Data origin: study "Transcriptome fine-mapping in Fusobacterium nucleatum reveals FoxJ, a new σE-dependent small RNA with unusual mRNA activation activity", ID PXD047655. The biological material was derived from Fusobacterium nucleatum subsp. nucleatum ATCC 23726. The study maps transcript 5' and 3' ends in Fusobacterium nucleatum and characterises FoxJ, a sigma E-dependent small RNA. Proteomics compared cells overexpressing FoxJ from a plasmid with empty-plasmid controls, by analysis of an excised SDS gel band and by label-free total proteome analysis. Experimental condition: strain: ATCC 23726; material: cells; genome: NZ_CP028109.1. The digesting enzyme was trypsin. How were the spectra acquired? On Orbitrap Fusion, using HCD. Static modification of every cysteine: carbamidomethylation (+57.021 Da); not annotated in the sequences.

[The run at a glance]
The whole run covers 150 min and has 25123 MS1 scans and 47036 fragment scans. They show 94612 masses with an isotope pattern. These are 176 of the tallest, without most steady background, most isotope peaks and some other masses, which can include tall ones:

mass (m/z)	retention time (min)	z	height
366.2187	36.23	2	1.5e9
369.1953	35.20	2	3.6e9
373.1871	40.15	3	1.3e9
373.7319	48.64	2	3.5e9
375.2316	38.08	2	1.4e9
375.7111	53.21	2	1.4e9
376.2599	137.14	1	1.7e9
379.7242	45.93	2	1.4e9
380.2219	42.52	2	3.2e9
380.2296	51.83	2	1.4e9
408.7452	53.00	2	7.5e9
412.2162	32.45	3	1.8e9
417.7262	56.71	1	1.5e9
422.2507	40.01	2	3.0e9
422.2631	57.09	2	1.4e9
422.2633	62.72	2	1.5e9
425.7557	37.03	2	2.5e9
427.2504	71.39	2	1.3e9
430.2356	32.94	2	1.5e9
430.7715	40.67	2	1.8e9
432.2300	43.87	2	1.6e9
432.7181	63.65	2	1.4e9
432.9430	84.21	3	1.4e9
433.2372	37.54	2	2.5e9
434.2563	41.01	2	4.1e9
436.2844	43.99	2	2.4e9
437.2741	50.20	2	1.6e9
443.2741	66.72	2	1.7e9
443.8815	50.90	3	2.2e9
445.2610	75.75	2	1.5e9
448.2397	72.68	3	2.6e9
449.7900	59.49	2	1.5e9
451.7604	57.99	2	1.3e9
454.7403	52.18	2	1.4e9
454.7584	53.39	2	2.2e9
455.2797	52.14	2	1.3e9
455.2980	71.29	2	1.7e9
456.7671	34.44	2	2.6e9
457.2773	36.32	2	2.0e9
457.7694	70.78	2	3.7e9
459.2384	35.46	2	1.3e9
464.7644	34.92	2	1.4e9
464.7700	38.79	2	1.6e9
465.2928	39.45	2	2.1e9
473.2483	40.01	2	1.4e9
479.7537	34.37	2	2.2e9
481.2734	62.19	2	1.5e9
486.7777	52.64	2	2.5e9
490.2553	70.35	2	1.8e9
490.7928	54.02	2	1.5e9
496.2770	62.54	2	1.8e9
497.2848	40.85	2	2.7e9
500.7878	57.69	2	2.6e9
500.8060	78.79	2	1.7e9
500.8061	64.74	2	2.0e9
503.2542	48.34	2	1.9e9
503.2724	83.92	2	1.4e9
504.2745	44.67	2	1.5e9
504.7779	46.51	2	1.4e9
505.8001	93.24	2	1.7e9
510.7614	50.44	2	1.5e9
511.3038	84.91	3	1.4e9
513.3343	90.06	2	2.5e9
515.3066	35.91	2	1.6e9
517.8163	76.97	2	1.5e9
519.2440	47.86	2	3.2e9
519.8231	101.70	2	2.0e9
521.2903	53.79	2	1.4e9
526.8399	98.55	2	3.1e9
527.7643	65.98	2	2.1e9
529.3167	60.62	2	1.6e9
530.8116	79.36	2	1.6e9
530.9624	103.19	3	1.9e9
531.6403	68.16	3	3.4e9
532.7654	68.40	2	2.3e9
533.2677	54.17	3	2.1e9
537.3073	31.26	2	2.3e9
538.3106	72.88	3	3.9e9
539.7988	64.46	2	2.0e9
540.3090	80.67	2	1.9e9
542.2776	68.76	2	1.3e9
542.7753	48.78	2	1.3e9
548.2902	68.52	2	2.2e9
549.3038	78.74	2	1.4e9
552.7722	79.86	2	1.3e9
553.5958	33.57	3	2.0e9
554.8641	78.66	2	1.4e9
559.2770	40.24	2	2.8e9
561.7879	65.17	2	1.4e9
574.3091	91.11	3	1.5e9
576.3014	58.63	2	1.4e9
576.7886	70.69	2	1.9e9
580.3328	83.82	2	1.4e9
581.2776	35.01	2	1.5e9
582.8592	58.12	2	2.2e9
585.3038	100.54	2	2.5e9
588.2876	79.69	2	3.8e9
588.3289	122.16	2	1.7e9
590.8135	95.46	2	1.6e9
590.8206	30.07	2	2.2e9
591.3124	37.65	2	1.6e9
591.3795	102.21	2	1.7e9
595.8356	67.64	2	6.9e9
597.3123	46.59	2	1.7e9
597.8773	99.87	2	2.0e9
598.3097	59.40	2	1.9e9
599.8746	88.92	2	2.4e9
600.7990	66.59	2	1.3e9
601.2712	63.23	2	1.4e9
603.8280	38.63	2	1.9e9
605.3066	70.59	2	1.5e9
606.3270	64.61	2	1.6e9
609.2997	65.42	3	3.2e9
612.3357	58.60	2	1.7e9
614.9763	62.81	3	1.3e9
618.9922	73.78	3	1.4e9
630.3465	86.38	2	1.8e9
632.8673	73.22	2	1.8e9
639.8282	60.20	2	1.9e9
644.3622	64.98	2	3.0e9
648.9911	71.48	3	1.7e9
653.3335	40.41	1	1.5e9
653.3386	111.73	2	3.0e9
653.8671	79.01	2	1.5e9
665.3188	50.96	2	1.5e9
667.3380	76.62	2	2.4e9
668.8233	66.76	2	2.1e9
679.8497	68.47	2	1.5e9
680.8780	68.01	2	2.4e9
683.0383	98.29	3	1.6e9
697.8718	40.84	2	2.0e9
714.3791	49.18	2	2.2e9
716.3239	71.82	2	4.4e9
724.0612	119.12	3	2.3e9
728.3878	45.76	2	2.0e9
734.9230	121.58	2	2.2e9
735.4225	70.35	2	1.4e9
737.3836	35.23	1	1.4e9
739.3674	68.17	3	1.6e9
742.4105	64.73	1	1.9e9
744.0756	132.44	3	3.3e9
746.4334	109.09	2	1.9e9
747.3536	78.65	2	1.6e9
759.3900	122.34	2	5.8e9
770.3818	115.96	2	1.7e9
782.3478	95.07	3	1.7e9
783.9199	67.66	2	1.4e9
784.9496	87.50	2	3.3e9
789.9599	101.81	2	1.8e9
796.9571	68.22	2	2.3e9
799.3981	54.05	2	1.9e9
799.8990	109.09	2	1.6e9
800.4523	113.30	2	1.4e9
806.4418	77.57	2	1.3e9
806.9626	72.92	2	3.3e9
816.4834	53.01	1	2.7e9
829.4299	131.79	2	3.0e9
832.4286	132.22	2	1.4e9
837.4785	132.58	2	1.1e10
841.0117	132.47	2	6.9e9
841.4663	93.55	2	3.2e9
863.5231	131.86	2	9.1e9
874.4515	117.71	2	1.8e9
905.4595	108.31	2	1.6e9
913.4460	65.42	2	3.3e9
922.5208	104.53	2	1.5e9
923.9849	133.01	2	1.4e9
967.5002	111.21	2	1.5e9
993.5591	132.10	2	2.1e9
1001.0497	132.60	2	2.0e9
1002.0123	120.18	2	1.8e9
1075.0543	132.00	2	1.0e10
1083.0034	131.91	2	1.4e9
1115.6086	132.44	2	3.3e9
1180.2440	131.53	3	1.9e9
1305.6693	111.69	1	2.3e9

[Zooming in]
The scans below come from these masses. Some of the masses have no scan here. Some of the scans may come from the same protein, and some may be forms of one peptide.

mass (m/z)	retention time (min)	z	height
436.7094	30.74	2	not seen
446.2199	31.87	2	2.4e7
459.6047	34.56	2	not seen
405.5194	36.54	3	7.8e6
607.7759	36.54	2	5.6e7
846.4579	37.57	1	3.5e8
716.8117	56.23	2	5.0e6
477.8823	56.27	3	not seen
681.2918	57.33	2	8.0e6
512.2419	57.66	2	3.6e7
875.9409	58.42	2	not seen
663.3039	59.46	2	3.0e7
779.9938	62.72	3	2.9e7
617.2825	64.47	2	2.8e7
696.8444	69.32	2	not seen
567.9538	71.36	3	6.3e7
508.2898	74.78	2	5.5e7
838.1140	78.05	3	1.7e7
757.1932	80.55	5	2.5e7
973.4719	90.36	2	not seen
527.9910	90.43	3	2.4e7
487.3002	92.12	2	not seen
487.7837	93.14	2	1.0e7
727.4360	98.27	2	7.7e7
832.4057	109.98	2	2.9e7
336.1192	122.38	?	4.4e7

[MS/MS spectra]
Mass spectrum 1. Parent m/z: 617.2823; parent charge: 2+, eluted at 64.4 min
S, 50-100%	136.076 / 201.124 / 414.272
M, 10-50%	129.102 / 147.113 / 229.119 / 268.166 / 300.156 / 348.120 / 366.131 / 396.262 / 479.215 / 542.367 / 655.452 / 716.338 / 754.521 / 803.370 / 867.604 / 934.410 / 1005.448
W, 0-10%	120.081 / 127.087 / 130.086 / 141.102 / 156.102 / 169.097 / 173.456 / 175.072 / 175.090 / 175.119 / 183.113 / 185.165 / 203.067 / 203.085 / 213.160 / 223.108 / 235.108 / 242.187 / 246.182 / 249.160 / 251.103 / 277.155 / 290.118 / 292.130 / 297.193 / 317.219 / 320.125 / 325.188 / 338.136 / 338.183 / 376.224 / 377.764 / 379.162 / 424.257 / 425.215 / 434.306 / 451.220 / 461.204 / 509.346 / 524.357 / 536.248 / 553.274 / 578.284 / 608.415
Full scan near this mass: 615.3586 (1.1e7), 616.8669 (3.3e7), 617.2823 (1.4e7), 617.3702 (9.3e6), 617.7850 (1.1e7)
Matches:
  DIAMSYQSYR, 99%
Source protein: Anaerobic ribonucleoside-triphosphate reductase (nrdD, D5RA83)
Fragment annotation: y1+ +R = 175.12, y2+ +Y = 338.18, y3+ +S = 425.22, y4+ +Q = 553.27, y5+ +Y = 716.34, y6+ +S = 803.37, y7+ +M = 934.41, y8+ +A = 1005.45, b2+ +DI = 229.12, b3+ +A = 300.16, y4-NH3+ = 536.25, a2+ = 201.12, internal-AM-CO = 175.09, internal-AM = 203.09, internal-SY-CO = 223.11, internal-SY = 251.10, internal-AMS = 290.12, internal-YQ = 292.13, internal-SYQ = 379.16, Y immonium = 136.08

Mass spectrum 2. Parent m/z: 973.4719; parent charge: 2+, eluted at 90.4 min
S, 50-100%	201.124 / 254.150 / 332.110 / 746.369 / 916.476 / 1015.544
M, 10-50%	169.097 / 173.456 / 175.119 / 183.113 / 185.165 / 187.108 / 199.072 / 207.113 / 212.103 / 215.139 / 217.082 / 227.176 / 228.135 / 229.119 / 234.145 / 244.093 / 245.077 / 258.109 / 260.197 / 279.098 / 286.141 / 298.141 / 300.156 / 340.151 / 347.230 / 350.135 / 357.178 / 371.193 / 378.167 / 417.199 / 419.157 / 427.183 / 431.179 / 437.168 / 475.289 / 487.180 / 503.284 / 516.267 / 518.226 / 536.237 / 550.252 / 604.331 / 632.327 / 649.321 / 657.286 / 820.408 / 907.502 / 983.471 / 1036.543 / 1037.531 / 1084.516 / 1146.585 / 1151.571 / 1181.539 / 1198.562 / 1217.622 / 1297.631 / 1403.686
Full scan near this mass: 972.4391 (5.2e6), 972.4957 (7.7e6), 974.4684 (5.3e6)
Matches:
  ISAYDVVNTYSEEQLSK, 99%
Source protein: Ribosomal RNA small subunit methyltransferase H (mraW, D5RFI9)
Fragment annotation: y2+ +SK = 234.15, y3+ +L = 347.23, y4+ +Q = 475.29, y5+ +E = 604.33, y7+ +SE = 820.41, y8+ +Y = 983.47, y9+ +T = 1084.52, y10+ +N = 1198.56, y11+ +V = 1297.63, b2+ +IS = 201.12, b5+ +AYD = 550.25, b6+ +V = 649.32, y10-NH3+ = 1181.54, b2-H2O+ = 183.11, b3-H2O+ = 254.15, internal-AYD = 350.14, internal-EQL = 371.19, internal-YDV = 378.17, internal-SAYD = 437.17

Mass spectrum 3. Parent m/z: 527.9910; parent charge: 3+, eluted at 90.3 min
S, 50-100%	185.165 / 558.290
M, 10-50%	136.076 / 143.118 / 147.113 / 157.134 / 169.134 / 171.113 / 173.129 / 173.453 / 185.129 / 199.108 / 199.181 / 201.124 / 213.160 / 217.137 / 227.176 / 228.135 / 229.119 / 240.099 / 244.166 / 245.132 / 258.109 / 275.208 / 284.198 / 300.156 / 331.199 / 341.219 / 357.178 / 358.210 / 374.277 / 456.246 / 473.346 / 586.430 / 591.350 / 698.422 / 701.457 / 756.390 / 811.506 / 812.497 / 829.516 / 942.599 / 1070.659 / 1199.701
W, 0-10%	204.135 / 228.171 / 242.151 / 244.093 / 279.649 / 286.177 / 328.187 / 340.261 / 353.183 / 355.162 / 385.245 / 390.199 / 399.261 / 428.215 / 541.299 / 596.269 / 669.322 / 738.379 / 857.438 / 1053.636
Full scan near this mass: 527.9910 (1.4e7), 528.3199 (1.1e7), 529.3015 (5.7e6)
Matches:
  VLAVEQIQDIVVKK, 99%
Source protein: Anaerobic ribonucleoside-triphosphate reductase (nrdD, D5RA83)
Fragment annotation: y1+ +K = 147.11, y2+ +K = 275.21, y3+ +V = 374.28, y4+ +V = 473.35, y5+ +I = 586.43, y6+ +D = 701.46, y7+ +Q = 829.52, y8+ +I = 942.60, y9+ +Q = 1070.66, y10+ +E = 1199.70, b2+ +VL = 213.16, b3+ +A = 284.20, y7-H2O+ = 811.51, y7-NH3+ = 812.50, y9-NH3+ = 1053.64, y10-H2O++ = 591.35, a2+ = 185.17, internal-AVE = 300.16, internal-DIV = 328.19, internal-VEQ = 357.18, internal-AVEQ = 428.22, internal-QDIV = 456.25

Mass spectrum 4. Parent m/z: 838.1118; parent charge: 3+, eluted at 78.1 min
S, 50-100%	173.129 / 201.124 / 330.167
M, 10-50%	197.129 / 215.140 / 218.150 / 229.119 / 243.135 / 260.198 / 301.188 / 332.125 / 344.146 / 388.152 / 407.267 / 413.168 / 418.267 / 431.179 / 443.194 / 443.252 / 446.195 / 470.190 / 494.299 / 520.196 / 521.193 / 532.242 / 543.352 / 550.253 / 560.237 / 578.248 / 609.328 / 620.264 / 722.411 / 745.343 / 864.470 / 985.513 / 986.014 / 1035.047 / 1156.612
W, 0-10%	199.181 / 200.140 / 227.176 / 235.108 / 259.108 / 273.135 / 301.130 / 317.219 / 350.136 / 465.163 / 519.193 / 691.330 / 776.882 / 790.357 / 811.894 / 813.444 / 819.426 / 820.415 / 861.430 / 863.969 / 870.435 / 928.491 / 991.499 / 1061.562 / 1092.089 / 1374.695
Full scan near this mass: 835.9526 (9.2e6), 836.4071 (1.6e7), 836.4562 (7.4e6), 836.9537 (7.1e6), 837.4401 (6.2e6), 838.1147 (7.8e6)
Matches:
  TVEIVNETGLHTRPGNEFVSLAK at M+1, 98%
Source protein: Phosphocarrier protein HPr (HMPREF0397_2054, D5RFR9)
Fragment annotation: y2+ +AK = 218.15, y4+ +SL = 418.27, y10+ = 1061.56, y15++ = 813.44, y16++ +T = 863.97, y17++ +E = 928.49, y18++ +N = 985.51, y19++ +V = 1035.05, b2+ +TV = 201.12, b3+ +E = 330.17, b4+ +I = 443.25, y2-H2O+ = 200.14, a2+ = 173.13, y16++ isotope = 864.47, y18++ isotope = 986.01

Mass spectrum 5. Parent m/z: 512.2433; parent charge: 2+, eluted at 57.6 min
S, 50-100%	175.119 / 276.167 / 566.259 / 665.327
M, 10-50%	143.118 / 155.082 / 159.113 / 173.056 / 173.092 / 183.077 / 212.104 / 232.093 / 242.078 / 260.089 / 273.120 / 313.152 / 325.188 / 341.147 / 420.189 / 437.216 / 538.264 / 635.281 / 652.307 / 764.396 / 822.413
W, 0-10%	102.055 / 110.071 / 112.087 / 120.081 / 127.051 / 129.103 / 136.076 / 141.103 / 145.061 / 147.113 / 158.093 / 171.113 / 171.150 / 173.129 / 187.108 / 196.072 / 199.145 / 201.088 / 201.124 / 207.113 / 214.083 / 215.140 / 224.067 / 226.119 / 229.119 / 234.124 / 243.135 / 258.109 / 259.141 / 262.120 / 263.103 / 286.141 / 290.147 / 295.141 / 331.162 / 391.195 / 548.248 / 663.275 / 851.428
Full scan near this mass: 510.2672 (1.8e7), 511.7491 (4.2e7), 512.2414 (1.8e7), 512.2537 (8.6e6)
Matches:
  DGSVVEFDR, 99%
Source protein: Anaerobic ribonucleoside-triphosphate reductase (nrdD, D5RA83)
Fragment annotation: y1+ +R = 175.12, y2+ +D = 290.15, y3+ +F = 437.22, y4+ +E = 566.26, y5+ +V = 665.33, y6+ +V = 764.40, y7+ +S = 851.43, b2+ +DG = 173.06, b3+ +S = 260.09, y1-NH3+ = 158.09, y2-NH3+ = 273.12, y3-NH3+ = 420.19, y4-H2O+ = 548.25, b3-H2O+ = 242.08, b4-H2O+ = 341.15, a2+ = 145.06, a3+ = 232.09, internal-SV-CO = 159.11, internal-VV-CO = 171.15, internal-SV = 187.11, internal-VV = 199.15, internal-VE-CO = 201.12, internal-VE = 229.12, internal-FD = 263.10, E immonium = 102.06, R-NH3 immonium = 112.09, F immonium = 120.08
Probably mixed in: EAGINFDTR [z=2] - b2+ = 201.09, b3+ = 258.11, y2+ = 276.17, y3+ = 391.20, y4+ = 538.26, y5+ = 652.31, y7+ = 822.41

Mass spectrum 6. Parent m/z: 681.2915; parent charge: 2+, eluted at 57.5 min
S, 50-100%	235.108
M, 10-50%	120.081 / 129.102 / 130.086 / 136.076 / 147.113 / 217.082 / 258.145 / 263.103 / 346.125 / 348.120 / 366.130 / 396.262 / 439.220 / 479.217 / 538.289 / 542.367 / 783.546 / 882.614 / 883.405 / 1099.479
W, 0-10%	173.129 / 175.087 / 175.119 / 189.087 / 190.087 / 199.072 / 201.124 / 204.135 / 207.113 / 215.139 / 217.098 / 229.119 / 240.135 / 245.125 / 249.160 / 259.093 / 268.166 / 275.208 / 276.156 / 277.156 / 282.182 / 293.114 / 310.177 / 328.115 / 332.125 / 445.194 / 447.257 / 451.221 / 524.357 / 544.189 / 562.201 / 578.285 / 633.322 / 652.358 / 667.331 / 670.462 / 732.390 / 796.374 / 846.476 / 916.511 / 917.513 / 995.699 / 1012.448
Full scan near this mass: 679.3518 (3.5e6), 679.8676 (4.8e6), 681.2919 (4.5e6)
Matches:
  DFSESEEVYEK, 99%
Source protein: Anaerobic ribonucleoside-triphosphate reductase (nrdD, D5RA83)
Fragment annotation: y1+ +K = 147.11, y2+ +E = 276.16, y3+ +Y = 439.22, y4+ +V = 538.29, y5+ +E = 667.33, y6+ +E = 796.37, y7+ +S = 883.41, y8+ +E = 1012.45, y9+ +S = 1099.48, b2+ +DF = 263.10, y1-H2O+ = 129.10, y1-NH3+ = 130.09, y2-H2O+ = 258.15, b3-H2O+ = 332.13, a2+ = 235.11, internal-SE-CO = 189.09, internal-SE-H2O = 199.07, internal-EV-CO = 201.12, internal-SE = 217.08, internal-EV = 229.12, internal-EE = 259.09, internal-YE = 293.11, internal-ESE-H2O = 328.12, internal-ESE = 346.13, internal-SEEV = 445.19, F immonium = 120.08, Y immonium = 136.08

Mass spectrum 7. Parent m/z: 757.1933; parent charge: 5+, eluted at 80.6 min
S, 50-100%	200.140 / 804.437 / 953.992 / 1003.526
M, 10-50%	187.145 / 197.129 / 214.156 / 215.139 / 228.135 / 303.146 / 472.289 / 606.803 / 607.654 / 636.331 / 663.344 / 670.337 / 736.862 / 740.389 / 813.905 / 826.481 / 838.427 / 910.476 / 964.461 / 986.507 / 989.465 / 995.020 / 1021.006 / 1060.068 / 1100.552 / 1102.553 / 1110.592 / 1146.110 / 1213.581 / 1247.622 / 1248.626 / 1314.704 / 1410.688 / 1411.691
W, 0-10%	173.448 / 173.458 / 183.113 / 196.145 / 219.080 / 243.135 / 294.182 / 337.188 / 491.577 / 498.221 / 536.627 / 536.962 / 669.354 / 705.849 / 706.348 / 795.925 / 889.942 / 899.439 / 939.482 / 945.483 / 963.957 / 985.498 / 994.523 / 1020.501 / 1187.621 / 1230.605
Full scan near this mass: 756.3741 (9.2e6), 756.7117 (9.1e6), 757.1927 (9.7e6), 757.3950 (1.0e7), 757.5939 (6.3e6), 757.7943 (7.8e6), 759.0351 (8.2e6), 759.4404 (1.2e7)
Matches: unassigned
A peptide near this m/z would explain some peaks: NIIEGDTIYFNCPEKPVTR [z=3] - b2+ = 228.14, y4+ = 472.29, y7+ = 826.48, y8+ = 986.51, y9+ = 1100.55, y10+ = 1247.62, y11+ = 1410.69

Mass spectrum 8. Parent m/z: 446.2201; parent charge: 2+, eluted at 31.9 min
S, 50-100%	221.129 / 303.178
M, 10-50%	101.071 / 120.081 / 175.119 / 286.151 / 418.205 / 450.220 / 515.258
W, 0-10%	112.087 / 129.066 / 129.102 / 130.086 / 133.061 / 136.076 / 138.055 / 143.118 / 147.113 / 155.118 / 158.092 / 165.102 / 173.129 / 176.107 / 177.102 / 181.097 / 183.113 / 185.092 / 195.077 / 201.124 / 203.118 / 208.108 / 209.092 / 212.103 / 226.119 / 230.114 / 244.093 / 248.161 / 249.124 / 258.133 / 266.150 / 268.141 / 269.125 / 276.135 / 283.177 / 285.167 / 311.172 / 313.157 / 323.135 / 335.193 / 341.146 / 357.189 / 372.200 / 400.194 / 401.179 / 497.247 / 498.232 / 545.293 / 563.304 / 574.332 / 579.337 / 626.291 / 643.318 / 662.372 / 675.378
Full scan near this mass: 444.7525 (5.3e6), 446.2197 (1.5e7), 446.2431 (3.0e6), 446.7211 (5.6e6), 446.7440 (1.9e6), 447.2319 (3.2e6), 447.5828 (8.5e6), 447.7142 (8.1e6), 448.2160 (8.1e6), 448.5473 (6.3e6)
Matches: not identified

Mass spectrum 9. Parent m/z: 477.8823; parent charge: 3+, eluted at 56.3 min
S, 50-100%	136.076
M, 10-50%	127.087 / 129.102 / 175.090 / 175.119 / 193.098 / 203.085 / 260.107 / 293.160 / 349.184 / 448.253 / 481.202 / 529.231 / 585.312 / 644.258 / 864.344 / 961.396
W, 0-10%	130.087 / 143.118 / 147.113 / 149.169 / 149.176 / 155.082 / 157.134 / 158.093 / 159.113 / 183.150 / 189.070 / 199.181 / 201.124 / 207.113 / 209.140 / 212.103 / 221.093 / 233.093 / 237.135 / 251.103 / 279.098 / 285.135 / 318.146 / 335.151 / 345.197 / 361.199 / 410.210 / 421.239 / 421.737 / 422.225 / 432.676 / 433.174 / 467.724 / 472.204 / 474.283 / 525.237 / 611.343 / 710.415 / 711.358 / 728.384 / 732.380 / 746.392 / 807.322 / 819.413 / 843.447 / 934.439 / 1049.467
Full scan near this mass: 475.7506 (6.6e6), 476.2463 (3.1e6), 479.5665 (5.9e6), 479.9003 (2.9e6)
Matches:
  GYYDNSFHVSSR, 90%
  GYYNDSFHVSSR, 5%
Two adjacent residues could be the other way round.
Source protein: Anaerobic ribonucleoside-triphosphate reductase (nrdD, D5RA83)
Fragment annotation under the best match: y1+ +R = 175.12, y3+ +SS = 349.18, y4+ +V = 448.25, y5+ +H = 585.31, y5++ = 293.16, y6+ +F = 732.38, y7+ +S = 819.41, y7++ = 410.21, b2+ +GY = 221.09, y1-NH3+ = 158.09, a2+ = 193.10, precursor-NH3+++ = 472.20, Y immonium = 136.08
Probably mixed in: AMGLPPGYDGHCR [z=3] - b2+ = 203.09, b3+ = 260.11, y2+ = 335.15, y4+ = 529.23, y5+ = 644.26, y6+ = 807.32, y7+ = 864.34, y8+ = 961.40

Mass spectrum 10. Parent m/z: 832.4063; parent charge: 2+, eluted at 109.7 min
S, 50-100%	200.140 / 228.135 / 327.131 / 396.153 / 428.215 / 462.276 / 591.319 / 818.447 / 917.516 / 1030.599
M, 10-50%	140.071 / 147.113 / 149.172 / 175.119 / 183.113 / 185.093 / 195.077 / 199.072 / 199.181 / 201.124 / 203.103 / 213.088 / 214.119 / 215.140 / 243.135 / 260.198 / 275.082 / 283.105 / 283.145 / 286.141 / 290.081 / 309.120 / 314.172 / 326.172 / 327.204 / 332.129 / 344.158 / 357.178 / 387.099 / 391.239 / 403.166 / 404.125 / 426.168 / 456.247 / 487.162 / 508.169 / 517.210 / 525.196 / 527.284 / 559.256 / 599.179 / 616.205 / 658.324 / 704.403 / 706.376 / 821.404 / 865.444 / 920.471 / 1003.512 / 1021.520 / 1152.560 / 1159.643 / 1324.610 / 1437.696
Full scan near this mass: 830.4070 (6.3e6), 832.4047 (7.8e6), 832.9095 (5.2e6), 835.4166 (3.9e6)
Matches:
  ETNCELVNIEAMLK, 99%
Source protein: Anaerobic ribonucleoside-triphosphate reductase (nrdD, D5RA83)
Fragment annotation: y1+ +K = 147.11, y2+ +L = 260.20, y3+ +M = 391.24, y4+ +A = 462.28, y5+ +E = 591.32, y6+ +I = 704.40, y7+ +N = 818.45, y8+ +V = 917.52, y9+ +L = 1030.60, y10+ +E = 1159.64, b2-H2O+ = 213.09, b3-H2O+ = 327.13, b4-H2O+ = 487.16, b5-H2O+ = 616.21, a2+ = 203.10, internal-IEA = 314.17, internal-LVN = 327.20, internal-EAM = 332.13, internal-NIE = 357.18, internal-CEL = 403.17, internal-NCE = 404.13, internal-NIEA = 428.22, internal-ELVN = 456.25, internal-NCEL = 517.21

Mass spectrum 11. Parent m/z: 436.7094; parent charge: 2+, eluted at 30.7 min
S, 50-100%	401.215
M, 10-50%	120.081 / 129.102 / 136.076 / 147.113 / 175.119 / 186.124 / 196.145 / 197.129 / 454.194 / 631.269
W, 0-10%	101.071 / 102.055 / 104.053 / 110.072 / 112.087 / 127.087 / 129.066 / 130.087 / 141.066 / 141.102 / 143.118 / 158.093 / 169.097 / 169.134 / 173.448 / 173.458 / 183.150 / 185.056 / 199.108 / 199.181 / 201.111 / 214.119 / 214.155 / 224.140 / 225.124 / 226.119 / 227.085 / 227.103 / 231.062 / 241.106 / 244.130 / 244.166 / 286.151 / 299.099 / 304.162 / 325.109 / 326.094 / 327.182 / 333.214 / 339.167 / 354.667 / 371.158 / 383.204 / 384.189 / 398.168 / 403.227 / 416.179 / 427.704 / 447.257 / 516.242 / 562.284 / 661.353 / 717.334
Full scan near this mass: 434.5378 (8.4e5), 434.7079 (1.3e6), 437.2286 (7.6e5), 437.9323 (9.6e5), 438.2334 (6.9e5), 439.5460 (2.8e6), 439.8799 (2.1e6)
Matches:
  QLDDPER, 99%
Source protein: Ribosomal RNA small subunit methyltransferase H (mraW, D5RFI9)
Fragment annotation: y1+ +R = 175.12, y2+ +E = 304.16, y3+ +P = 401.22, y4+ +D = 516.24, y5+ +D = 631.27, y1-NH3+ = 158.09, y2-H2O+ = 286.15, y3-H2O+ = 383.20, y3-NH3+ = 384.19, b2-H2O+ = 224.14, b2-NH3+ = 225.12, b3-H2O+ = 339.17, b4-H2O+ = 454.19, a1+ = 101.07, a2+ = 214.16, precursor-H2O++ = 427.70, internal-PE-CO = 199.11, internal-PE = 227.10, internal-DD = 231.06, E immonium = 102.06, R-NH3 immonium = 112.09

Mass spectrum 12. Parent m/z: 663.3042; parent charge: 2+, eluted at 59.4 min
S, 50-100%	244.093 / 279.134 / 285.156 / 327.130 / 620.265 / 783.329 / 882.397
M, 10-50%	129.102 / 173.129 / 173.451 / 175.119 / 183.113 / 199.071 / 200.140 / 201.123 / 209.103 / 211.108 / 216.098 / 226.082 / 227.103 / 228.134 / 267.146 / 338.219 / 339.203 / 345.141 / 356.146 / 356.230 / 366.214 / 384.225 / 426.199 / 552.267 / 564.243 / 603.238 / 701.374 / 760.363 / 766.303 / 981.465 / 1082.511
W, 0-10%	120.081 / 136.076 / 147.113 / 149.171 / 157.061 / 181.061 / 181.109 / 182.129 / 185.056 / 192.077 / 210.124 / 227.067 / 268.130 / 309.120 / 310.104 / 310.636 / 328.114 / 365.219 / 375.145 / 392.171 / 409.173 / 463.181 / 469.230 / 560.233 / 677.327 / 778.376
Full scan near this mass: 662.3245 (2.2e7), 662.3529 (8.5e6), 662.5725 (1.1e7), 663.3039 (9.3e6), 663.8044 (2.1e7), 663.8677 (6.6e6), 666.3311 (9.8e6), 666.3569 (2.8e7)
Matches:
  NETVVYPMGCR, 99%
Source protein: Anaerobic ribonucleoside-triphosphate reductase (nrdD, D5RA83)
Fragment annotation: y1+ +R = 175.12, y3+ +GC = 392.17, y5+ +PM = 620.27, y5++ = 310.64, y6+ +Y = 783.33, y7+ +V = 882.40, y8+ +V = 981.47, y9+ +T = 1082.51, b2+ +NE = 244.09, b3+ +T = 345.14, y3-NH3+ = 375.15, y5-NH3+ = 603.24, y6-NH3+ = 766.30, b2-H2O+ = 226.08, b2-NH3+ = 227.07, b3-H2O+ = 327.13, b3-NH3+ = 328.11, b4-H2O+ = 426.20, a2+ = 216.10, internal-TV-CO = 173.13, internal-TV-H2O = 183.11, internal-TV = 201.12, Y immonium = 136.08

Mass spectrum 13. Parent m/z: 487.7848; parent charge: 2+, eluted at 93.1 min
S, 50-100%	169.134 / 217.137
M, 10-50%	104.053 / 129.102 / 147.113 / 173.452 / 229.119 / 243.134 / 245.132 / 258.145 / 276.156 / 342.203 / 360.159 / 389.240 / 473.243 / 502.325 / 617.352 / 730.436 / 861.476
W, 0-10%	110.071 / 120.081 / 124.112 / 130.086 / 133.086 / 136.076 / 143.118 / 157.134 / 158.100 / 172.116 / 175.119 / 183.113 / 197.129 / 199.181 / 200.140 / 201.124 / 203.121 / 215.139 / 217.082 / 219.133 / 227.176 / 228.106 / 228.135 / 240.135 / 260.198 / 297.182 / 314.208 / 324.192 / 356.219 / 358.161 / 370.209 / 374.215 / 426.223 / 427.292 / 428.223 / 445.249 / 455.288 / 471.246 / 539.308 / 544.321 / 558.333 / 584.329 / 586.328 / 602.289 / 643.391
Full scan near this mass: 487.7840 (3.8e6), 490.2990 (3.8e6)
Matches:
  IMLDLLEK, 90%
Fragment annotation: y1+ +K = 147.11, y2+ +E = 276.16, y3+ +L = 389.24, y4+ +L = 502.33, y5+ +D = 617.35, y6+ +L = 730.44, y7+ +M = 861.48, b2+ +IM = 245.13, b4+ +LD = 473.24, b5+ +L = 586.33, y1-H2O+ = 129.10, y1-NH3+ = 130.09, y2-H2O+ = 258.15, a2+ = 217.14, a4+ = 445.25, a5+ = 558.33, internal-LL-CO = 199.18, internal-LD-CO = 201.12, internal-LE-CO = 215.14, internal-LL = 227.18, internal-LD = 229.12, internal-LE = 243.13, internal-LDL = 342.20, internal-LLE = 356.22, internal-MLD = 360.16, internal-LDLL = 455.29, internal-DLLE = 471.25, M immonium = 104.05

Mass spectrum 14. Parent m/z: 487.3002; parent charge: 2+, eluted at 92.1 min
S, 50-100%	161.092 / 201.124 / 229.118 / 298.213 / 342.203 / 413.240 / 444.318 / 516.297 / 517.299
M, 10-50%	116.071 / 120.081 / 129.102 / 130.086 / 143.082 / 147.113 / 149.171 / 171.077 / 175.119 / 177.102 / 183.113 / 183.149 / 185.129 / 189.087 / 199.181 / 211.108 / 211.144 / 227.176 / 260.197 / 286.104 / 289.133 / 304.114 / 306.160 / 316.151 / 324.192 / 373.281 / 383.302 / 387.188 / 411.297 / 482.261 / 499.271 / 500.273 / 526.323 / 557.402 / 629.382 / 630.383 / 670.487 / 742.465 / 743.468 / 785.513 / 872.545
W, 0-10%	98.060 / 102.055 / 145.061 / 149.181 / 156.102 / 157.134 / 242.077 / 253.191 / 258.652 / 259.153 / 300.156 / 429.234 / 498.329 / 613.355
Matches:
  TSDLIALIK, 99%
Source protein: Ribosomal RNA small subunit methyltransferase H (mraW, D5RFI9)
Fragment annotation: y1+ +K = 147.11, y2+ +I = 260.20, y3+ +L = 373.28, y4+ +A = 444.32, y5+ +I = 557.40, y6+ +L = 670.49, y7+ +D = 785.51, y8+ +S = 872.55, b2+ +TS = 189.09, b3+ +D = 304.11, y1-H2O+ = 129.10, y1-NH3+ = 130.09, b2-H2O+ = 171.08, b3-H2O+ = 286.10, a2+ = 161.09, internal-LIA = 298.21, internal-SDL = 316.15, internal-LIAL = 411.30, internal-DLIA = 413.24, internal-SDLI = 429.23
Probably mixed in: EVLLPIMR [z=2] - y1+ = 175.12, b2+ = 229.12, y2+ = 306.16, b3+ = 342.20, y4+ = 516.30, y5+ = 629.38, y6+ = 742.47

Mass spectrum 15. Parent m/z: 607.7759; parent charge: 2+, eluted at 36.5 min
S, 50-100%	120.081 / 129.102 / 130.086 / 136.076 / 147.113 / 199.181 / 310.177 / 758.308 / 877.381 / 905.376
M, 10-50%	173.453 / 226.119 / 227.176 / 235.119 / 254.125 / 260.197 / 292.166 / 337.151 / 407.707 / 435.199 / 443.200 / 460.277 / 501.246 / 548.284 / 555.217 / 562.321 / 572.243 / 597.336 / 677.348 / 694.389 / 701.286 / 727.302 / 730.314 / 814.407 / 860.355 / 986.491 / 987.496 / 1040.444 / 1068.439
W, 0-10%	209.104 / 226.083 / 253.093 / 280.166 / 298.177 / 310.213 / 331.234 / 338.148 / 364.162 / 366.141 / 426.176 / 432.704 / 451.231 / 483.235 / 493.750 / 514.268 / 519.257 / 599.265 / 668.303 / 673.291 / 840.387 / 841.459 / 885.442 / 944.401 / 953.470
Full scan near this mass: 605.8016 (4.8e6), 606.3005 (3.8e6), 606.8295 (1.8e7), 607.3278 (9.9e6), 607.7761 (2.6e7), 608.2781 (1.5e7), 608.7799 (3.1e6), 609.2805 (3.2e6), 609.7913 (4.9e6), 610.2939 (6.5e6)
Matches:
  NRGDEEGFYK, 99%
Source protein: Anaerobic ribonucleoside-triphosphate reductase (nrdD, D5RA83)
Fragment annotation: y1+ +K = 147.11, y2+ +Y = 310.18, y4+ +GF = 514.27, y8+ = 944.40, b4+ = 443.20, b5+ +E = 572.24, b6+ +E = 701.29, b7+ +G = 758.31, b8+ +F = 905.38, b9+ +Y = 1068.44, y1-H2O+ = 129.10, y1-NH3+ = 130.09, y2-H2O+ = 292.17, b2-NH3+ = 254.13, b4-NH3+ = 426.18, b5-NH3+ = 555.22, a6+ = 673.29, a7+ = 730.31, a8+ = 877.38, a9+ = 1040.44, precursor-NH3++ = 599.27, F immonium = 120.08, Y immonium = 136.08
Probably mixed in: LITAHDSTNIK [z=2] - b2+ = 227.18, y2+ = 260.20, y5+ = 562.32, y6+ = 677.35, y7+ = 814.41, y8+ = 885.44, b9+ = 953.47, y9+ = 986.49

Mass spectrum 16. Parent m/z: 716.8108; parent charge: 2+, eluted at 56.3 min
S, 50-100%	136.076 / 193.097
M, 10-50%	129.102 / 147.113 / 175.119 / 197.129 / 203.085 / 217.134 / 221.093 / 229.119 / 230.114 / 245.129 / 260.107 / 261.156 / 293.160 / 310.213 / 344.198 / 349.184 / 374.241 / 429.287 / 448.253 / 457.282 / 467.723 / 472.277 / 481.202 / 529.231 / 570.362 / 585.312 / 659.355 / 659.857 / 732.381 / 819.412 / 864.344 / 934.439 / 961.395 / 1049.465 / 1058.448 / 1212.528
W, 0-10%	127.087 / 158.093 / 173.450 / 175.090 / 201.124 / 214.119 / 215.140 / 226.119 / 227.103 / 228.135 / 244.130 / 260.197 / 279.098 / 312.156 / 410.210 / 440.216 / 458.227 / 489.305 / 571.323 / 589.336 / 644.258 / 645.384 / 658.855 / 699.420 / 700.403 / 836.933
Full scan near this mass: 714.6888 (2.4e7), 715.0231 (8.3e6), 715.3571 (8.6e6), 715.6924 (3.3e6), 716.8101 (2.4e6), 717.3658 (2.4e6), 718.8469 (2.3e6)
Compared with scan 9, the neutral mass is about 0.98 Da heavier. The peaks in common include that scan's b2+, y1+, y3+, y4+, y5+, y6+, y7+ and y7++.
Matches:
  GYYDN[Deamidated]SFHVSSR, 99%
Source protein: Anaerobic ribonucleoside-triphosphate reductase (nrdD, D5RA83)
Fragment annotation: y1+ +R = 175.12, y3+ +SS = 349.18, y4+ +V = 448.25, y5+ +H = 585.31, y6+ +F = 732.38, y7+ +S = 819.41, y7++ = 410.21, y8+ +N[Deamidated] = 934.44, y8++ = 467.72, y9+ +D = 1049.47, y10+ +Y = 1212.53, b2+ +GY = 221.09, y1-NH3+ = 158.09, a2+ = 193.10, internal-YD = 279.10, Y immonium = 136.08

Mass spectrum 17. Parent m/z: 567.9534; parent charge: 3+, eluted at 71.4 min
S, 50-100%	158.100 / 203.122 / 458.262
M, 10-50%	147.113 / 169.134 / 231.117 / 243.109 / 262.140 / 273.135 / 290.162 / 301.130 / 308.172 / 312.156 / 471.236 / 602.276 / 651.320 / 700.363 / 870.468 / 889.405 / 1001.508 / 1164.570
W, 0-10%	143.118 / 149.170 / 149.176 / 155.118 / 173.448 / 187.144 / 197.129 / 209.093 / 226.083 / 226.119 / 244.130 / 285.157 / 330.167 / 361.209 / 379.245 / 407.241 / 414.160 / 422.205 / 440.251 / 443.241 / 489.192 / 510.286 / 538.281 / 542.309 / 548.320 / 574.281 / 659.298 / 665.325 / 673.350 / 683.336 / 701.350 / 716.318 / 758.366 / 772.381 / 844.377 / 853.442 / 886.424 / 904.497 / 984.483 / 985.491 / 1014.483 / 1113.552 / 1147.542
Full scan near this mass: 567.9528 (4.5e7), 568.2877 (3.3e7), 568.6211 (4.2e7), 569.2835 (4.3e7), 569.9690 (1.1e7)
Matches:
  MVGIHYMGINQPVDK, 99%
Source protein: Anaerobic ribonucleoside-triphosphate reductase (nrdD, D5RA83)
Fragment annotation: y1+ +K = 147.11, y2+ +D = 262.14, y3+ +V = 361.21, y4+ +P = 458.26, y6+ +NQ = 700.36, y8+ +GI = 870.47, y9+ +M = 1001.51, y10+ +Y = 1164.57, y11++ +H = 651.32, b2+ +MV = 231.12, b5+ +GIH = 538.28, b6+ +Y = 701.35, b8+ +MG = 889.41, y2-H2O+ = 244.13, y4-H2O+ = 440.25, y8-NH3+ = 853.44, y10-NH3+ = 1147.54, y10-NH3++ = 574.28, b6-H2O+ = 683.34, b9-H2O+ = 984.48, a2+ = 203.12, a5+ = 510.29, a6+ = 673.35, internal-PV-CO = 169.13, internal-PV = 197.13, internal-QP = 226.12, internal-NQ = 243.11, internal-HY-CO = 273.14, internal-GIN = 285.16, internal-HY = 301.13, internal-GIH = 308.17, internal-PVD = 312.16, internal-VGIH = 407.24, internal-GIHY = 471.24, internal-HYMG = 489.19, b9-H2O+ isotope = 985.49

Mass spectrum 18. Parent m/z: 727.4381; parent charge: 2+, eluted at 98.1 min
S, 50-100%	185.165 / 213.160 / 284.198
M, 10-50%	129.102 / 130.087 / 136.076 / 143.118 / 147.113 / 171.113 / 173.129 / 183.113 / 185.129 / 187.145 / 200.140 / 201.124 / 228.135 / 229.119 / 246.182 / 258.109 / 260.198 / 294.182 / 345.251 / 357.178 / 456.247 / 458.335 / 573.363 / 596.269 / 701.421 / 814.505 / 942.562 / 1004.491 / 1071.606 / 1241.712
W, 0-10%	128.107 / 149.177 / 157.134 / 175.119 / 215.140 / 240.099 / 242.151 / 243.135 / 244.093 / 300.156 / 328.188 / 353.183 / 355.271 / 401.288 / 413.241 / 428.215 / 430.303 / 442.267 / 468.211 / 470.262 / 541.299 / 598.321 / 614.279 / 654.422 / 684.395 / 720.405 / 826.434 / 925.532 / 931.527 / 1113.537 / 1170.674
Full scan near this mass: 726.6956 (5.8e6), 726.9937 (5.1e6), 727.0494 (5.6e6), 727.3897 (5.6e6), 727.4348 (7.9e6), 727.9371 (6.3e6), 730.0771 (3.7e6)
Relative to scan 3, the neutral mass is about 128.09 Da lighter. Recurring here: scan 3's b2+, b3+ and y1+. Moved by the same mass: scan 3's y3+ to 246.18 (y2+ here), y4+ to 345.25 (y3+ here), y5+ to 458.34 (y4+ here), y6+ to 573.36 (y5+ here), y7+ to 701.42 (y6+ here).
Matches:
  VLAVEQIQDIVVK, 99%
Source protein: Anaerobic ribonucleoside-triphosphate reductase (nrdD, D5RA83)
Fragment annotation: y1+ +K = 147.11, y2+ +V = 246.18, y3+ +V = 345.25, y4+ +I = 458.34, y5+ +D = 573.36, y6+ +Q = 701.42, y7+ +I = 814.51, y8+ +Q = 942.56, y9+ +E = 1071.61, y10+ +V = 1170.67, y11+ +A = 1241.71, b2+ +VL = 213.16, b3+ +A = 284.20, y1-H2O+ = 129.10, y1-NH3+ = 130.09, y6-NH3+ = 684.40, y8-NH3+ = 925.53, a2+ = 185.17, internal-AV-CO = 143.12, internal-LA-CO = 157.13, internal-AV = 171.11, internal-LA = 185.13, internal-VE-CO = 201.12, internal-VE = 229.12, internal-EQ-H2O = 240.10, internal-QI = 242.15, internal-QD = 244.09, internal-EQ = 258.11, internal-AVE = 300.16, internal-DIV = 328.19, internal-VEQ = 357.18, internal-LAVE = 413.24, internal-AVEQ = 428.22, internal-QDIV = 456.25, internal-VEQI = 470.26

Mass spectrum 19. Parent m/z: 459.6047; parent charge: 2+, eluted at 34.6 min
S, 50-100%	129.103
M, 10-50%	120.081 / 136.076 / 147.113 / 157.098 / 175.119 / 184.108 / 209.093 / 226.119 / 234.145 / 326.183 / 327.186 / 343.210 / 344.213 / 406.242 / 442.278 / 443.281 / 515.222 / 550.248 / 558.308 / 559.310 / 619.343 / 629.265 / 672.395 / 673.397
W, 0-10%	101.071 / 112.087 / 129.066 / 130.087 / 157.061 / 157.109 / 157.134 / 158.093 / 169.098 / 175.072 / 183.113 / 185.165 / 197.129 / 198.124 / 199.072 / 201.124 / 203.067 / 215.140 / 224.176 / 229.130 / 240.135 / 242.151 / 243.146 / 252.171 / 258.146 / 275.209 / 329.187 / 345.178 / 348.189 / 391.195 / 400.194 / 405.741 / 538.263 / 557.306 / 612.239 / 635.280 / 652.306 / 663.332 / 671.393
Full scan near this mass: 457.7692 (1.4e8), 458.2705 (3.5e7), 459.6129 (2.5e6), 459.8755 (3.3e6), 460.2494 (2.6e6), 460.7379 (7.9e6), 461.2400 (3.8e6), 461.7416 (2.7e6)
Matches: no peptide assigned

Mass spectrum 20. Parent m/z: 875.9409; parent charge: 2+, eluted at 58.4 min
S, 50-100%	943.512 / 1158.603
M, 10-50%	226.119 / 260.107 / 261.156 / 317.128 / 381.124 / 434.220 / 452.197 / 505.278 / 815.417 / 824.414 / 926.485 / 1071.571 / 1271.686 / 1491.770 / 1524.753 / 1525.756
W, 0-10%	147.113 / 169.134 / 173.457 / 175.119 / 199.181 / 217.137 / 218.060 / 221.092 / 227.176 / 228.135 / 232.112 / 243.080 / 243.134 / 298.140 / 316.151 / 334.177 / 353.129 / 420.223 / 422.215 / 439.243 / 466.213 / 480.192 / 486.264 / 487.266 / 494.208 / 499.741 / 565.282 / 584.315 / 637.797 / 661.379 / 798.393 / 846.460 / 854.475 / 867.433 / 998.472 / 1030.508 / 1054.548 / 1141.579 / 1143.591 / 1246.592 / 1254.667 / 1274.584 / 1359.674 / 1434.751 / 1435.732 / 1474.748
Matches:
  VCGYLSQPNARPFNK, 99%
Source protein: Anaerobic ribonucleoside-triphosphate reductase (nrdD, D5RA83)
Fragment annotation: y1+ +K = 147.11, y2+ +N = 261.16, y4+ +PF = 505.28, y5+ +R = 661.38, y7+ +NA = 846.46, y8+ +P = 943.51, y9+ +Q = 1071.57, y10+ +S = 1158.60, y11+ +L = 1271.69, y12+ +Y = 1434.75, y13+ +G = 1491.77, b2+ +VC = 260.11, b3+ +G = 317.13, b4+ +Y = 480.19, b11+ = 1246.59, y4-H2O+ = 487.27, y8-NH3+ = 926.49, y9-NH3+ = 1054.55, y10-NH3+ = 1141.58, y11-NH3+ = 1254.67, y13-NH3+ = 1474.75, a2+ = 232.11, a4+ = 452.20, precursor-NH3++ = 867.43, internal-CG = 218.06, internal-GY = 221.09, internal-QP = 226.12, internal-GYL = 334.18, internal-CGY = 381.12, internal-PNAR = 439.24, internal-CGYL = 494.21

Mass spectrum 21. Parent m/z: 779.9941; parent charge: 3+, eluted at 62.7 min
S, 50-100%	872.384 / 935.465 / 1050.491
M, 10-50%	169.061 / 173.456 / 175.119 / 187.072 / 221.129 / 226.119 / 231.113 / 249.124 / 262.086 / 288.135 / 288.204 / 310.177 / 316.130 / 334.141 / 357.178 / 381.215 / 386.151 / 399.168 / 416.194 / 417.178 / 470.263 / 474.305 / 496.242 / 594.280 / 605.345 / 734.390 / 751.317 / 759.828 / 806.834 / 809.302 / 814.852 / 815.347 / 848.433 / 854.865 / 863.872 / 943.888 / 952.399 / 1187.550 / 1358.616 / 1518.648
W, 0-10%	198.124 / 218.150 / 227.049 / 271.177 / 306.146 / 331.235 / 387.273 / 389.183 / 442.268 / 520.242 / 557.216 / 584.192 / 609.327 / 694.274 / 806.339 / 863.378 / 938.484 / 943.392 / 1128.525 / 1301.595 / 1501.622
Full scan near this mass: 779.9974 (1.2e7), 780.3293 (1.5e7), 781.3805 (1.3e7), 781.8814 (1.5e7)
Matches:
  EGFTCPQCGNHDSNEMSVIR, 99%
Source protein: Anaerobic ribonucleoside-triphosphate reductase (nrdD, D5RA83)
Fragment annotation: y1+ +R = 175.12, y2+ +I = 288.20, y3+ +V = 387.27, y4+ +S = 474.31, y5+ +M = 605.35, y6+ +E = 734.39, y7+ +N = 848.43, y8+ +S = 935.47, y9+ +D = 1050.49, y10+ +H = 1187.55, y10++ = 594.28, y11+ +N = 1301.60, y12+ +G = 1358.62, y13+ +C = 1518.65, y13++ = 759.83, y15++ +PQ = 872.38, y16++ +C = 952.40, b2+ +EG = 187.07, b3+ +F = 334.14, y2-NH3+ = 271.18, y13-NH3+ = 1501.62, y13-NH3++ = 751.32, y14-H2O++ = 814.85, y14-NH3++ = 815.35, y15-H2O++ = 863.38, y15-NH3++ = 863.87, y16-H2O++ = 943.39, y16-NH3++ = 943.89, b2-H2O+ = 169.06, b3-H2O+ = 316.13, b4-H2O+ = 417.18, a3+ = 306.15, internal-PQ-CO = 198.12, internal-FT-CO = 221.13, internal-PQ = 226.12, internal-FT-H2O = 231.11, internal-FT = 249.12, internal-TC = 262.09, internal-CPQ = 386.15, internal-PQCGN = 557.22, internal-PQCGNH = 694.27

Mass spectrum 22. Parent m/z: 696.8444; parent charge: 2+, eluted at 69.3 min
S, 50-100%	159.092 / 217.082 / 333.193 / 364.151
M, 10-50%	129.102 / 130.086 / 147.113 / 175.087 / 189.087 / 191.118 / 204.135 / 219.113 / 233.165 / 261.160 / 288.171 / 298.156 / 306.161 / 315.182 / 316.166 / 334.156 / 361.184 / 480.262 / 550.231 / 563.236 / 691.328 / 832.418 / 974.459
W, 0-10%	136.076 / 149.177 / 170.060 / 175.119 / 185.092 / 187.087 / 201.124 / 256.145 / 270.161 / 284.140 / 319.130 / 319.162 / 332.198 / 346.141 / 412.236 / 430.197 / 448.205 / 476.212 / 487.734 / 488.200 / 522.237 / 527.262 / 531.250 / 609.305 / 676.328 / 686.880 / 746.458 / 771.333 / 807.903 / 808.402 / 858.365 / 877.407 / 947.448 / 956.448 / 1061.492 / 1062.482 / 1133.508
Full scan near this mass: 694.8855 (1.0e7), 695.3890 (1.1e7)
Matches:
  AFLSPWKDEN[Deamidated]GK, 99%
Source protein: Anaerobic ribonucleoside-triphosphate reductase (nrdD, D5RA83)
Fragment annotation: y1+ +K = 147.11, y2+ +G = 204.14, y3+ +N[Deamidated] = 319.16, y4+ +E = 448.21, y5+ +D = 563.24, y6+ +K = 691.33, y7+ +W = 877.41, y8+ +P = 974.46, y8++ = 487.73, y9+ +S = 1061.49, y9++ = 531.25, b2+ +AF = 219.11, b3+ +L = 332.20, y1-H2O+ = 129.10, y1-NH3+ = 130.09, y4-H2O+ = 430.20, y8-H2O+ = 956.45, a2+ = 191.12, internal-PWK = 412.24, internal-KDEN[Deamidated] = 488.20, internal-PWKD = 527.26, internal-PWKDEN[Deamidated] = 771.33, W immonium = 159.09

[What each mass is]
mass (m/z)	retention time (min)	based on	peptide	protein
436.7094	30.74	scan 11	QLDDPER	mraW
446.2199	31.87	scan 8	unknown	-
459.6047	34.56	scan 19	unknown	-
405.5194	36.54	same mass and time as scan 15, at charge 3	NRGDEEGFYK	nrdD
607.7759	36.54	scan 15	NRGDEEGFYK	nrdD
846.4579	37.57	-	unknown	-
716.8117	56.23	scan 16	GYYDN[Deamidated]SFHVSSR	nrdD
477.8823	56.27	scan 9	GYYDNSFHVSSR	nrdD
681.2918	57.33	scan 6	DFSESEEVYEK	nrdD
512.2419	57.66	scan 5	DGSVVEFDR	nrdD
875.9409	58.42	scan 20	VCGYLSQPNARPFNK	nrdD
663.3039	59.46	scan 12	NETVVYPMGCR	nrdD
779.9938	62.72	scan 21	EGFTCPQCGNHDSNEMSVIR	nrdD
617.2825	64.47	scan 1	DIAMSYQSYR	nrdD
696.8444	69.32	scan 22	AFLSPWKDEN[Deamidated]GK	nrdD
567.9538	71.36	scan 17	MVGIHYMGINQPVDK	nrdD
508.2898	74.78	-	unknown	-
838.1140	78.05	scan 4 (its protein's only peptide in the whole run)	TVEIVNETGLHTRPGNEFVSLAK at M+1	Phosphocarrier protein HPr (D5RFR9) (rests on one peptide)
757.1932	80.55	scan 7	unknown	-
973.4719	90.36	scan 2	ISAYDVVNTYSEEQLSK	mraW
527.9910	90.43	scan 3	VLAVEQIQDIVVKK	nrdD
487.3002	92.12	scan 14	TSDLIALIK	mraW
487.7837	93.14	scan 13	IMLDLLEK	-
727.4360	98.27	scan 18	VLAVEQIQDIVVK	nrdD
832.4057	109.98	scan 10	ETNCELVNIEAMLK	nrdD
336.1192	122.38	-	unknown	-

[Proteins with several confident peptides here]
- Scans 1, 3, 5, 6, 9, 10, 12, 15, 16, 17, 18, 20, 21 and 22: 13 peptides of Anaerobic ribonucleoside-triphosphate reductase (nrdD, D5RA83). These scans cover residues 8-16, 53-66, 74-83, 169-182, 398-420, 443-452, 527-537, 592-603, 651-665, 680-699 and 701-715 of its 728 residues.
- Scans 2, 11 and 14: 3 peptides of Ribosomal RNA small subunit methyltransferase H (mraW, D5RFI9). These scans cover residues 112-118, 138-154 and 184-192 of its 314 residues.